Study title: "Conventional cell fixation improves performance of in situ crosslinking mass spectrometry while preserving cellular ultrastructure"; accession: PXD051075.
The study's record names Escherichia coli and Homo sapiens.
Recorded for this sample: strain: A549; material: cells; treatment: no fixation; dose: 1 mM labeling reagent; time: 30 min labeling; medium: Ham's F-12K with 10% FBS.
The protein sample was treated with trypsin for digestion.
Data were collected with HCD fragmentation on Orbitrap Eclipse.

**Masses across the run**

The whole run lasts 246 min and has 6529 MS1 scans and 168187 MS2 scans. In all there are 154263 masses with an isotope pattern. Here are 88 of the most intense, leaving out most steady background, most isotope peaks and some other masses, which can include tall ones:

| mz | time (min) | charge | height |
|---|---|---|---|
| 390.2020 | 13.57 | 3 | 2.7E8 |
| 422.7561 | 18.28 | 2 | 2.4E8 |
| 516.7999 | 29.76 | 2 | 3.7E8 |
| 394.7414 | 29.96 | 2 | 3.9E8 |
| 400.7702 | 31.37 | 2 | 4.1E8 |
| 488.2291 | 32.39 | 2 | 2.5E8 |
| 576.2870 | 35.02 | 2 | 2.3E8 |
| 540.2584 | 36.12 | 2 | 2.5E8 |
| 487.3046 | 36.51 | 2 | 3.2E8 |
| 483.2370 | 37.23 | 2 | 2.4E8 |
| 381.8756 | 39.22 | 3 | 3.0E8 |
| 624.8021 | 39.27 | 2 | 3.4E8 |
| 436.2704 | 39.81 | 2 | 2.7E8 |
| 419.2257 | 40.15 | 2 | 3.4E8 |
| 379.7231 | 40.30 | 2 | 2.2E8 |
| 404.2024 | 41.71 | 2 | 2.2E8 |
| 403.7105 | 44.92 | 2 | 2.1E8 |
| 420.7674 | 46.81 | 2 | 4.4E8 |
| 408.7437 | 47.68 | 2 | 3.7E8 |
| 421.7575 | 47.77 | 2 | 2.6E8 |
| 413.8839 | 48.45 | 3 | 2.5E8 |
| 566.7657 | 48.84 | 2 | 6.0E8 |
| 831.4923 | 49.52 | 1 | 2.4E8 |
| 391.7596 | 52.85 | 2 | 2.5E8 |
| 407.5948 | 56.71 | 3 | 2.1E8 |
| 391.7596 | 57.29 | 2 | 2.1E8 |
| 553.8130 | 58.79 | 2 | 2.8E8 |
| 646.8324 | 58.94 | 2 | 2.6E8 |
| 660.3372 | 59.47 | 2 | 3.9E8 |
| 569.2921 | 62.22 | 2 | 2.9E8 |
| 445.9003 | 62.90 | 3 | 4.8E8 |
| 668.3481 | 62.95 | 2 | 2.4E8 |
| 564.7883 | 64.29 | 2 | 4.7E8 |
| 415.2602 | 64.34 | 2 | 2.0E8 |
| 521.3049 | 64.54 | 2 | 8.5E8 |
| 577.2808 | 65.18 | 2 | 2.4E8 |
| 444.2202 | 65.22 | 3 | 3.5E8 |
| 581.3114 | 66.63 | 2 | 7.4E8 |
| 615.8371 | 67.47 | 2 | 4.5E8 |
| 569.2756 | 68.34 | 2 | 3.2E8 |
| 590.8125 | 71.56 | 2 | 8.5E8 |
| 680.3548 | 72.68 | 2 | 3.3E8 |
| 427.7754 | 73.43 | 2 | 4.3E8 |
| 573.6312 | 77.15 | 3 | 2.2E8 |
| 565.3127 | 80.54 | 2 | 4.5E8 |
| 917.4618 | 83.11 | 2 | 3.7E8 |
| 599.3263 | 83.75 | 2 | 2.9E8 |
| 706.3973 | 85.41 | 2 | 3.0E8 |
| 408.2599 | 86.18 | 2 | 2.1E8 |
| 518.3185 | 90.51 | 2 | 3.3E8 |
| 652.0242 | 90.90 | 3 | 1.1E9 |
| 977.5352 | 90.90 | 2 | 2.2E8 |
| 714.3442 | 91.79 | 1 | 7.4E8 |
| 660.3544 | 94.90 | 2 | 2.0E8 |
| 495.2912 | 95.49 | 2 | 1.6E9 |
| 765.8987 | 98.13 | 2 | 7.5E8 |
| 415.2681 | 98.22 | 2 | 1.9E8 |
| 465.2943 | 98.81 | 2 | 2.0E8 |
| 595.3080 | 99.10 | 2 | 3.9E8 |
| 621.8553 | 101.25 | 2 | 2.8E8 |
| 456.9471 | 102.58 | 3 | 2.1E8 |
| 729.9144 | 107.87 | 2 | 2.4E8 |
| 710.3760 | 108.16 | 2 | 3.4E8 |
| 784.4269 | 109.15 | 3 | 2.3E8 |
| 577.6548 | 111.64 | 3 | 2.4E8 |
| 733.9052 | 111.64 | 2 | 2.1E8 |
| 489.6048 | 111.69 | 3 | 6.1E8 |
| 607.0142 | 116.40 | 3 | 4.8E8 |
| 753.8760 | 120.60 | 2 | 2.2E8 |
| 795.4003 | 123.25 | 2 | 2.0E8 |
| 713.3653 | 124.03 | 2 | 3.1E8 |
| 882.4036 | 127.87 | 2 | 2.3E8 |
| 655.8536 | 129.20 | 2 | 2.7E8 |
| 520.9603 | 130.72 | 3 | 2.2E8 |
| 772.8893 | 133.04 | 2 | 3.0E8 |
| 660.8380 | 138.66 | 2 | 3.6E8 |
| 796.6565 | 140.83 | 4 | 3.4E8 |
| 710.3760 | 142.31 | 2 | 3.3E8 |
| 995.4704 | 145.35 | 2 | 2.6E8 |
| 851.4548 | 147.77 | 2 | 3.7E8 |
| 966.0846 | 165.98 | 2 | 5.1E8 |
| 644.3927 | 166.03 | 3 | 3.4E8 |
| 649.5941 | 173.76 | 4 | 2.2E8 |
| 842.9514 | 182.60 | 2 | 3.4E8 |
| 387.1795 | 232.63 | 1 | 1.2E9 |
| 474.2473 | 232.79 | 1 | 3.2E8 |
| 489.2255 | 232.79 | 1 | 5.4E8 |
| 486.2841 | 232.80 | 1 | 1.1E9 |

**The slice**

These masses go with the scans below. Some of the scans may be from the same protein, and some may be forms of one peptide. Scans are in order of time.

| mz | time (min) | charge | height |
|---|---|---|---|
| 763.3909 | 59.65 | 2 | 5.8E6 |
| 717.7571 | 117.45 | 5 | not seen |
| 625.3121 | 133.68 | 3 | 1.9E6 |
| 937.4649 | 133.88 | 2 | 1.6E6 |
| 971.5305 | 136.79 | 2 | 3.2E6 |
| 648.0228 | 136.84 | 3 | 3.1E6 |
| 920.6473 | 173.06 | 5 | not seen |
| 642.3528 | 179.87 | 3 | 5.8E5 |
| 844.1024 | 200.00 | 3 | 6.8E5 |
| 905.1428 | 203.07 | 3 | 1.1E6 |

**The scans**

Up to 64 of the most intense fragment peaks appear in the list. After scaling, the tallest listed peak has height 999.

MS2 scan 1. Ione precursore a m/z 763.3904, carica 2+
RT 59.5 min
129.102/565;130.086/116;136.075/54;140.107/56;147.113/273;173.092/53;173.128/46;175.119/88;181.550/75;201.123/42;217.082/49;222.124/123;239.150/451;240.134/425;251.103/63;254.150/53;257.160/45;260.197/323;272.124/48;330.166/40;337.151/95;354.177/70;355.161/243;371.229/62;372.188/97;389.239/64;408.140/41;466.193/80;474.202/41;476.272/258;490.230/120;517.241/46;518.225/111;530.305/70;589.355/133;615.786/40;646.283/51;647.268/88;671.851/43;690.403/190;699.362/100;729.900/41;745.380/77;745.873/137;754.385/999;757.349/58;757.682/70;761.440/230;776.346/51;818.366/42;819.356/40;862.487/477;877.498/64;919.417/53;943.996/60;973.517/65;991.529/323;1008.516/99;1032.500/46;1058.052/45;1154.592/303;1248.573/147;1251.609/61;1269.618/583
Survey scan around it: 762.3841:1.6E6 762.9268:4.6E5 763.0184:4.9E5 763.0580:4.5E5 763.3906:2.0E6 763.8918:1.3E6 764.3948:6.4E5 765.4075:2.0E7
Peak annotations: 129.10 (y1-H2O+) | 130.09 (y1-NH3+) | 136.08 (imm Y) | 147.11 (y1+) | 173.09 (int TA) | 173.13 (int LS-CO) | 201.12 (int LS) | 217.08 (int SE) | 239.15 (b2-H2O+) | 240.13 (b2-NH3+) | 257.16 (b2+) | 260.20 (y2+) | 330.17 (int LSE) | 354.18 (b3-H2O+) | 355.16 (b3-NH3+) | 371.23 (y3-H2O+) | 372.19 (b3+) | 389.24 (y3+) | 408.14 (int DYE) | 476.27 (y4+) | 517.24 (b4-H2O+) | 518.23 (b4-NH3+) | 589.36 (y5+) | 646.28 (b5-H2O+) | 647.27 (b5-NH3+) | 690.40 (y6+) | 699.36 (y12++) | 754.39 (prec-H2O++) | 761.44 (y7+) | 818.37 (b7-H2O+) | 819.36 (b7-NH3+) | 862.49 (y8+) | 919.42 (b8-H2O+) | 973.52 (y9-H2O+) | 991.53 (y9+) | 1032.50 (b9-H2O+) | 1154.59 (y10+) | 1248.57 (b11-H2O+) | 1251.61 (y11-H2O+) | 1269.62 (y11+)
Putative peptide: QKDYETATLSEIK (99%)

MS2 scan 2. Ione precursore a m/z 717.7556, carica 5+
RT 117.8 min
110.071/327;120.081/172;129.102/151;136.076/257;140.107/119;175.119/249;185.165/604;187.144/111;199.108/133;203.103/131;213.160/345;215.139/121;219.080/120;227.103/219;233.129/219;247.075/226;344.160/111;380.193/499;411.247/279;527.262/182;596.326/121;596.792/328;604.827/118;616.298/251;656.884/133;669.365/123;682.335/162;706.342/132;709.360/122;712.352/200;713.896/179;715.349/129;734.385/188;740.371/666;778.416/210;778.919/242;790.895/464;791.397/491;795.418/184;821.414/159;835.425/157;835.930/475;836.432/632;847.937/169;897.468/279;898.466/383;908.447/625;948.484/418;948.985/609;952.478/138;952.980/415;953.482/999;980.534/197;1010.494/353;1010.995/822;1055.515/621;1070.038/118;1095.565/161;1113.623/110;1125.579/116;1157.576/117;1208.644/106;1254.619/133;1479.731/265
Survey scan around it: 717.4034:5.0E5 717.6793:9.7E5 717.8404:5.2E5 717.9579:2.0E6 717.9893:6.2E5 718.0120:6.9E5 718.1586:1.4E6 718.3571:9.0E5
Peak annotations: 110.07 (imm H) | 136.08 (imm Y) | 175.12 (y1+) | 185.17 (a2+) | 213.16 (b2+) | 411.25 (y3+) | 706.34 (b13-H2O++) | 712.35 (y5+) | 715.35 (b13++) | 740.37 (y12++) | 790.90 (y13++) | 791.40 (y13++ 13C) | 897.47 (y7+) | 948.48 (y16++) | 948.99 (y16++ 13C) | 1070.04 (y18-NH3++) | 1125.58 (y9+) | 1157.58 (b10+) | 1254.62 (y10+) | 1479.73 (y12+)
Putative peptide: IVQTYHVNMAGTNPYTTITPQEIN(deam)GKWDHVR (85%)

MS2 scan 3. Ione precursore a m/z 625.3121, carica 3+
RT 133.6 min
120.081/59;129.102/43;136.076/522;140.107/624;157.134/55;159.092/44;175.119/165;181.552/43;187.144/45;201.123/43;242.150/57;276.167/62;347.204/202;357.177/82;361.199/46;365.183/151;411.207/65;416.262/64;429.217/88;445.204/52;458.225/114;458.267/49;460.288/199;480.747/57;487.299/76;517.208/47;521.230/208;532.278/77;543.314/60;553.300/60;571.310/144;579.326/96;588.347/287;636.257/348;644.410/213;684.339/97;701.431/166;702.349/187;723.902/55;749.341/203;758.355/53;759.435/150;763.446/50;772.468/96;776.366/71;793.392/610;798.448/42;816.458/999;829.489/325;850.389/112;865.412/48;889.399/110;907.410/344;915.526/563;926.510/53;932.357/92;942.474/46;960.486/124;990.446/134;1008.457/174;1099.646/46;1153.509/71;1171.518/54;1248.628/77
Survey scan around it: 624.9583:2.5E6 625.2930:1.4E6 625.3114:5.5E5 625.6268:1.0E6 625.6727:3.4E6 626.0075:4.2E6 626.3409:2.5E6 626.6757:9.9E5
Peak annotations: 159.09 (imm W) | 175.12 (y1+) | 487.30 (y3+) | 517.21 (b4+) | 588.35 (y4+) | 701.43 (y5+) | 772.47 (y6+) | 829.49 (y7+) | 932.36 (b7+)
Putative peptide: IC(cam)DQWDNLGALTQK(prop)R (40%)

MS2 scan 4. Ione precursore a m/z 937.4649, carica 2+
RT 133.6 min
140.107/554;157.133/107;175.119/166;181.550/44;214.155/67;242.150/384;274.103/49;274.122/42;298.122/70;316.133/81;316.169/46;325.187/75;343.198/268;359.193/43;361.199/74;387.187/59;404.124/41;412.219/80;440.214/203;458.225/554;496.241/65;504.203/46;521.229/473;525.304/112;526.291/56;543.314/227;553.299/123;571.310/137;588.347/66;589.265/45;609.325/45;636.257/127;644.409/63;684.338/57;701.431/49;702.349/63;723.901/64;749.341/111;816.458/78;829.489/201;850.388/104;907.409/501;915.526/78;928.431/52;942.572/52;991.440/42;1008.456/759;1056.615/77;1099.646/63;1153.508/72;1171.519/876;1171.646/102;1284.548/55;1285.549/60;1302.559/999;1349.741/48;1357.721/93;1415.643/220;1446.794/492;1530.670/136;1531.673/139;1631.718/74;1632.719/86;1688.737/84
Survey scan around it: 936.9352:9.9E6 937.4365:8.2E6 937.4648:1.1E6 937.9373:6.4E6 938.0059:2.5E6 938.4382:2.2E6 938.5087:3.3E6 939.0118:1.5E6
Peak annotations: 175.12 (y1+) | 274.12 (b2+) | 588.35 (y4+) | 701.43 (y5+) | 829.49 (y7+) | 942.57 (y8+) | 1056.62 (y9+) | 1171.65 (y10+) | 1357.72 (y11+)
Putative peptide: IC(cam)DQWDNLGALTQK(prop)R (40%)

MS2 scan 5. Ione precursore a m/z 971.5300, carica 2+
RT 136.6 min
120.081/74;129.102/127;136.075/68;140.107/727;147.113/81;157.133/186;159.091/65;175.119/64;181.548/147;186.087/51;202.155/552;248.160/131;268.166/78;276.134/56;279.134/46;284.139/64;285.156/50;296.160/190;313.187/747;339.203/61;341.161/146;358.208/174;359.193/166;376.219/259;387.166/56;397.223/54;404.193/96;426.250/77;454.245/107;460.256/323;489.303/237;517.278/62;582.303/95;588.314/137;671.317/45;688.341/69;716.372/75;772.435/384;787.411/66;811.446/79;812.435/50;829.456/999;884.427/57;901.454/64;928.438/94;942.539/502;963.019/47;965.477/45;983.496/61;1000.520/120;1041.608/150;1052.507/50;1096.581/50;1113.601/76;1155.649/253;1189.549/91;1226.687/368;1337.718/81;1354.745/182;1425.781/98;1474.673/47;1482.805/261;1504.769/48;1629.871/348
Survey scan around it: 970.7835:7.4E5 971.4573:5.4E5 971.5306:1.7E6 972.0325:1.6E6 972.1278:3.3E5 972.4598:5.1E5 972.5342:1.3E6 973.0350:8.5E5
Peak annotations: 120.08 (imm F) | 129.10 (y1-H2O+) | 147.11 (y1+) | 157.13 (a1+) | 159.09 (imm W) | 186.09 (int AN) | 248.16 (y2+) | 268.17 (int IGP) | 276.13 (int QF) | 284.14 (int PW) | 285.16 (int ANV) | 296.16 (b2-NH3+) | 313.19 (b2+) | 341.16 (int GPW) | 358.21 (y3-H2O+) | 359.19 (y3-NH3+) | 376.22 (y3+) | 397.22 (int PWI) | 404.19 (int QFGA) | 454.25 (int IGPW) | 460.26 (b3+) | 489.30 (y4+) | 517.28 (b4+) | 588.31 (b5+) | 716.37 (b6+) | 772.44 (y6+) | 787.41 (b7+) | 811.45 (y7-H2O+) | 812.44 (y7-NH3+) | 829.46 (y7+) | 884.43 (b8-NH3+) | 901.45 (b8+) | 942.54 (y8+) | 963.02 (prec-NH3++) | 983.50 (b9-NH3+) | 1000.52 (b9+) | 1041.61 (y9+) | 1096.58 (b10-NH3+) | 1113.60 (b10+) | 1155.65 (y10+) | 1226.69 (y11+) | 1337.72 (y12-NH3+) | 1354.75 (y12+) | 1425.78 (y13+) | 1482.81 (y14+) | 1629.87 (y15+)
Putative peptide: K(prop)QFGAQANVIGPWIQTK (90%)

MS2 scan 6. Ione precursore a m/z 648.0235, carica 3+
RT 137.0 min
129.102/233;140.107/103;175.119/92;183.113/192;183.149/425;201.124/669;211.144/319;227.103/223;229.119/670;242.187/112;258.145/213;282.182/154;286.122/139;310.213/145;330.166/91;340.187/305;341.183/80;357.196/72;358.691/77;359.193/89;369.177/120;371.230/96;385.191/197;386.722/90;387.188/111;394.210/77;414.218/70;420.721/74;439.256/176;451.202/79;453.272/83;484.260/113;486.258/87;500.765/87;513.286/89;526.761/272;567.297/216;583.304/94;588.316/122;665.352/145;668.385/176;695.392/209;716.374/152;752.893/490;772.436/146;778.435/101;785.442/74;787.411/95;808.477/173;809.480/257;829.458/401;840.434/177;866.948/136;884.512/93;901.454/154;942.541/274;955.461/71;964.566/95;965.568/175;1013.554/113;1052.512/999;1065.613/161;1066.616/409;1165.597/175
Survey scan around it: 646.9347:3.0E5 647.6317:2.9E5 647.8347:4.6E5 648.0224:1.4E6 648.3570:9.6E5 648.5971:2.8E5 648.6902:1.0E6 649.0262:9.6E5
Peak annotations: 129.10 (y1-H2O+) | 358.69 (b6++) | 359.19 (y3-NH3+) | 386.72 (y6++) | 394.21 (b7++) | 500.77 (b9++) | 588.32 (b5+) | 716.37 (b6+) | 772.44 (y6+) | 787.41 (b7+) | 829.46 (y7+) | 901.45 (b8+) | 942.54 (y8+)
Putative peptide: K(prop)QFGAQANVIGPWIQTK (35%)

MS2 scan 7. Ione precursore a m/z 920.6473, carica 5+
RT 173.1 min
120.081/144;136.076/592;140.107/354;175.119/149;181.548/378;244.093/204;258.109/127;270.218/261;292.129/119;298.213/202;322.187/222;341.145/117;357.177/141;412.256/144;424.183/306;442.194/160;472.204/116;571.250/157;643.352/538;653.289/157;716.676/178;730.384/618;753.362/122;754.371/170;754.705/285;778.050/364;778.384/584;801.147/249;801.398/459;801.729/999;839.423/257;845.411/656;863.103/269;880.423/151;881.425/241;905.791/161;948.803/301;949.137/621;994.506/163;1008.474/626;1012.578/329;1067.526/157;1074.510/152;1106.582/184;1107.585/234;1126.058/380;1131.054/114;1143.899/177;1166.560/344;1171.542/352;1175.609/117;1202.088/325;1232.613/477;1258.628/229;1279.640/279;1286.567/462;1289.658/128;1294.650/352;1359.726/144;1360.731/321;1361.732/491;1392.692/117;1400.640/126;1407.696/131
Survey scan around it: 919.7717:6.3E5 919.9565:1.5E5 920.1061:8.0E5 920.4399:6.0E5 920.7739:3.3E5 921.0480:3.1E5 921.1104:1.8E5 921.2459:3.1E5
Peak annotations: 120.08 (imm F) | 136.08 (imm Y) | 175.12 (y1+) | 244.09 (int QD) | 258.11 (int EQ) | 322.19 (b2+) | 357.18 (int VEQ) | 472.20 (int NELD) | 643.35 (y6+) | 716.68 (b18+++) | 730.38 (y7+) | 754.37 (b19+++) | 754.71 (b19+++ 13C) | 778.05 (b20+++) | 778.38 (b20+++ 13C) | 801.73 (b21+++) | 839.42 (b22+++) | 845.41 (y8+) | 863.10 (b23+++) | 905.79 (b24+++) | 948.80 (b25+++) | 949.14 (b25+++ 13C) | 1008.47 (y9+) | 1067.53 (b28+++) | 1074.51 (b18++) | 1131.05 (b19++) | 1166.56 (b20++) | 1171.54 (y10+) | 1202.09 (b21++) | 1258.63 (b22++) | 1286.57 (y11+)
Putative peptide: (prop)-KHEAFESDLAAHQDRVEQIAAIAQELNELDYYDSPSVNAR (20%) or K(prop)HEAFESDLAAHQDRVEQIAAIAQELNELDYYDSPSVNAR (15%)

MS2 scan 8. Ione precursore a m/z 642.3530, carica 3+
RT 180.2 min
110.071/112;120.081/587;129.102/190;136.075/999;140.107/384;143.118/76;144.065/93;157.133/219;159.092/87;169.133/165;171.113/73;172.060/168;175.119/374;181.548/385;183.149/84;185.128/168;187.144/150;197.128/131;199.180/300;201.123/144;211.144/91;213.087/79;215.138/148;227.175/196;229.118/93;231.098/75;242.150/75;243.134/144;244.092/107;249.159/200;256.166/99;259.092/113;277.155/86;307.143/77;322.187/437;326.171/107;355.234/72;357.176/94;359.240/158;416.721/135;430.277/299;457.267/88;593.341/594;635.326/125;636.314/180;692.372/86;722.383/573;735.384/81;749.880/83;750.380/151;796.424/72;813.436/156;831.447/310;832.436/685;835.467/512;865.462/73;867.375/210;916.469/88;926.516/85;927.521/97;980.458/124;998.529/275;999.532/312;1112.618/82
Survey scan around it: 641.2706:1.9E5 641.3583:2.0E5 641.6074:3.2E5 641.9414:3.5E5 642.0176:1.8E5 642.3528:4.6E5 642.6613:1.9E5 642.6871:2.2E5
Peak annotations: 136.08 (imm Y) | 175.12 (y1+) | 199.18 (a2+) | 227.18 (b2+) | 357.18 (int IDQ) | 359.24 (y2+) | 430.28 (y3+) | 457.27 (b4+) | 593.34 (y4+) | 722.38 (y5+) | 813.44 (b7+) | 835.47 (y6+) | 926.52 (b8+) | 927.52 (b8+ 13C) | 998.53 (y7+) | 999.53 (y7+ 13C)
Putative peptide: LLETIDQLYLEYAK(prop)R as its M+1 isotope (90%)

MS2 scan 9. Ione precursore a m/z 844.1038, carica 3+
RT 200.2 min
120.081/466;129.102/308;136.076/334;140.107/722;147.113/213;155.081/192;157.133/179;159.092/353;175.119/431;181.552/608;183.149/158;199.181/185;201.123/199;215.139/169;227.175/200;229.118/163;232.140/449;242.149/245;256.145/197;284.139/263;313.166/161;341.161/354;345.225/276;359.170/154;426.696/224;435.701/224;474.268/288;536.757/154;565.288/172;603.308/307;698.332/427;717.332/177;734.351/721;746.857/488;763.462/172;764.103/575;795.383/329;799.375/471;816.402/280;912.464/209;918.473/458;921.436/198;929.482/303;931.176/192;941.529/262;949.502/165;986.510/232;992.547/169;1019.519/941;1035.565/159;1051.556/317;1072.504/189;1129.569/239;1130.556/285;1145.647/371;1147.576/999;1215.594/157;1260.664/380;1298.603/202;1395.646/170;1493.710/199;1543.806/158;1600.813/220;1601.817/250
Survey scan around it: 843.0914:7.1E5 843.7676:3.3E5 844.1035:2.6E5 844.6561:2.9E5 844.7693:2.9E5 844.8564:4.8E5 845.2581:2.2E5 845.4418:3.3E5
Peak annotations: 120.08 (imm F) | 155.08 (int GP) | 159.09 (imm W) | 175.12 (y1+) | 232.14 (y2+) | 242.15 (int IQ) | 256.15 (int PW-CO) | 284.14 (int PW) | 341.16 (int GPW) | 345.23 (y3+) | 359.17 (y6-NH3++) | 474.27 (y4+) | 565.29 (y9-H2O++) | 603.31 (y5+) | 717.33 (b7+) | 734.35 (y6+) | 799.38 (b8-NH3+) | 816.40 (b8+) | 912.46 (b9-NH3+) | 918.47 (y7+) | 929.48 (b9+) | 986.51 (b10+) | 1019.52 (y8+) | 1129.57 (y9-H2O+) | 1130.56 (y9-NH3+) | 1147.58 (y9+) | 1260.66 (y10+) | 1543.81 (y12+) | 1600.81 (y13+) | 1601.82 (y13+ 13C)
Putative peptide: QFGAQANVIGPWIQTK(prop)MEEIGR as its M+1 isotope (90%)

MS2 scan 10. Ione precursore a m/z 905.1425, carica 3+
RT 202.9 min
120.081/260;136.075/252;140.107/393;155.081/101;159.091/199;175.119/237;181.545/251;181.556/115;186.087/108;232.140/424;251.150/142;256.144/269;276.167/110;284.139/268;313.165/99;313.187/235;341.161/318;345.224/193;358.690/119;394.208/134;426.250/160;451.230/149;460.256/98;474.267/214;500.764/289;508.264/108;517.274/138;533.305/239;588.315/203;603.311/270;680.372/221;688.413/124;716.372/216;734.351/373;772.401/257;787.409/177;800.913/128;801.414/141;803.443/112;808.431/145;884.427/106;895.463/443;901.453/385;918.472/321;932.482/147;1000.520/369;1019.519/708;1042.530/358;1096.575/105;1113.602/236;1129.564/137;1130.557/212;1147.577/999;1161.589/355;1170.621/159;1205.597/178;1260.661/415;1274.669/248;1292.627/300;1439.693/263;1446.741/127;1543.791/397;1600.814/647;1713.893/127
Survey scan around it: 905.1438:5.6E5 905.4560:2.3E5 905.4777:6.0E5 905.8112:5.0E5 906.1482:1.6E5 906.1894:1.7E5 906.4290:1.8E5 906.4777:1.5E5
Against scan 5, this peptide measures about 771.36 Da heavier. Recurring here: scan 5's b3+, b4+, b5+, b6+, b7+, b8+, b9+ and b10+. Shifted by that mass: scan 5's y1+ to 918.47 (y7+ here), y2+ to 1019.52 (y8+ here), y3+ to 1147.58 (y9+ here), y4+ to 1260.66 (y10+ here), y6+ to 1543.79 (y12+ here).
Peak annotations: 120.08 (imm F) | 155.08 (int GP) | 159.09 (imm W) | 175.12 (y1+) | 186.09 (int AN) | 232.14 (y2+) | 256.14 (int PW-CO) | 284.14 (int PW) | 313.19 (b2+) | 341.16 (int GPW) | 345.22 (y3+) | 358.69 (b6++) | 394.21 (b7++) | 451.23 (b8++) | 460.26 (b3+) | 474.27 (y4+) | 500.76 (b9++) | 517.27 (b4+) | 588.32 (b5+) | 603.31 (y5+) | 716.37 (b6+) | 734.35 (y6+) | 772.40 (y12++) | 787.41 (b7+) | 800.91 (y13++) | 801.41 (y13++ 13C) | 884.43 (b8-NH3+) | 901.45 (b8+) | 918.47 (y7+) | 1000.52 (b9+) | 1019.52 (y8+) | 1096.58 (b10-NH3+) | 1113.60 (b10+) | 1129.56 (y9-H2O+) | 1130.56 (y9-NH3+) | 1147.58 (y9+) | 1170.62 (b11+) | 1260.66 (y10+) | 1446.74 (y11+) | 1543.79 (y12+) | 1600.81 (y13+) | 1713.89 (y14+)
Putative peptide: (prop)-KQFGAQANVIGPWIQTK(prop)MEEIGR (75%) or K(prop)QFGAQANVIGPWIQTK(prop)MEEIGR (15%)

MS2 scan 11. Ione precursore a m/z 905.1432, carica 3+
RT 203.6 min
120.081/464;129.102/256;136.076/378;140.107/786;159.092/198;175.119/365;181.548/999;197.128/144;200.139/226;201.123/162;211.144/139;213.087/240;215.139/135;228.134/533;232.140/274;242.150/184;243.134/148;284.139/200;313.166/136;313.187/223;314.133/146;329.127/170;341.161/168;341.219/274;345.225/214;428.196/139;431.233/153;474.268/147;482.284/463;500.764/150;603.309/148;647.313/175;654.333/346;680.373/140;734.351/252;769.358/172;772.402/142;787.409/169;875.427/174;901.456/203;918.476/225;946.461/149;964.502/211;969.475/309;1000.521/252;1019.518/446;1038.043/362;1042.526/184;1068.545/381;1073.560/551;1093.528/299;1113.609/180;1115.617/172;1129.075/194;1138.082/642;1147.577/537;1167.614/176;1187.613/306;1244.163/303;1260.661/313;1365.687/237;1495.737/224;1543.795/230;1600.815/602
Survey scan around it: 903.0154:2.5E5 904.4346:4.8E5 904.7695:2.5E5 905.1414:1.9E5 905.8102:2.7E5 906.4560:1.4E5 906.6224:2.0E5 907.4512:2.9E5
Against scan 5, the neutral mass is about 771.36 Da heavier. The peaks in common include scan 5's b2+, b7+, b8+, b9+ and b10+. Shifted by that mass: that scan's y1+ to 918.48 (y7+ here), y2+ to 1019.52 (y8+ here), y3+ to 1147.58 (y9+ here), y4+ to 1260.66 (y10+ here), y6+ to 1543.80 (y12+ here).
Peak annotations: 120.08 (imm F) | 159.09 (imm W) | 175.12 (y1+) | 232.14 (y2+) | 313.19 (b2+) | 341.16 (int GPW) | 345.23 (y3+) | 474.27 (y4+) | 500.76 (b9++) | 603.31 (y5+) | 734.35 (y6+) | 772.40 (y12++) | 787.41 (b7+) | 901.46 (b8+) | 918.48 (y7+) | 1000.52 (b9+) | 1019.52 (y8+) | 1113.61 (b10+) | 1147.58 (y9+) | 1260.66 (y10+) | 1543.80 (y12+) | 1600.82 (y13+)
Putative peptide: K(prop)QFGAQANVIGPWIQTK(prop)MEEIGR (60%) or (prop)-KQFGAQANVIGPWIQTK(prop)MEEIGR (30%)

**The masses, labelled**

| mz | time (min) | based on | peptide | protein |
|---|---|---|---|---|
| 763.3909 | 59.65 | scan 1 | QKDYETATLSEIK | ACTN1 |
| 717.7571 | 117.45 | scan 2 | IVQTYHVNMAGTNPYTTITPQEIN(deam)GKWDHVR | ACTN1 |
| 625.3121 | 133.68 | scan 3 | IC(cam)DQWDNLGALTQK(prop)R (only a guess) | ACTN1, if the peptide is right |
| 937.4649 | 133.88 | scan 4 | IC(cam)DQWDNLGALTQK(prop)R (only a guess) | ACTN1, if the peptide is right |
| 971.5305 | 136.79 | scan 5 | K(prop)QFGAQANVIGPWIQTK | ACTN1 |
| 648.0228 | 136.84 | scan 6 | K(prop)QFGAQANVIGPWIQTK (only a guess) | ACTN1, if the peptide is right |
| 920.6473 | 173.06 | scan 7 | (prop)-KHEAFESDLAAHQDRVEQIAAIAQELNELDYYDSPSVNAR (only a guess) | ACTN1, if the peptide is right |
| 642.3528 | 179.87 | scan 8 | LLETIDQLYLEYAK(prop)R as its M+1 isotope | ACTN1 |
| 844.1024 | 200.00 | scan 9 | QFGAQANVIGPWIQTK(prop)MEEIGR as its M+1 isotope | ACTN1 |
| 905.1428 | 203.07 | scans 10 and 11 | (prop)-KQFGAQANVIGPWIQTK(prop)MEEIGR (site uncertain) | ACTN1 |

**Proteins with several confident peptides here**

- Scans 1, 2, 5, 8, 9, 10 and 11: 6 peptides of Alpha-actinin-1 (ACTN1, P12814). These scans cover residues 419-431, 503-517, 578-608 and 633-655 of its 892 residues. Scans 3, 4, 6 and 7 may belong here too.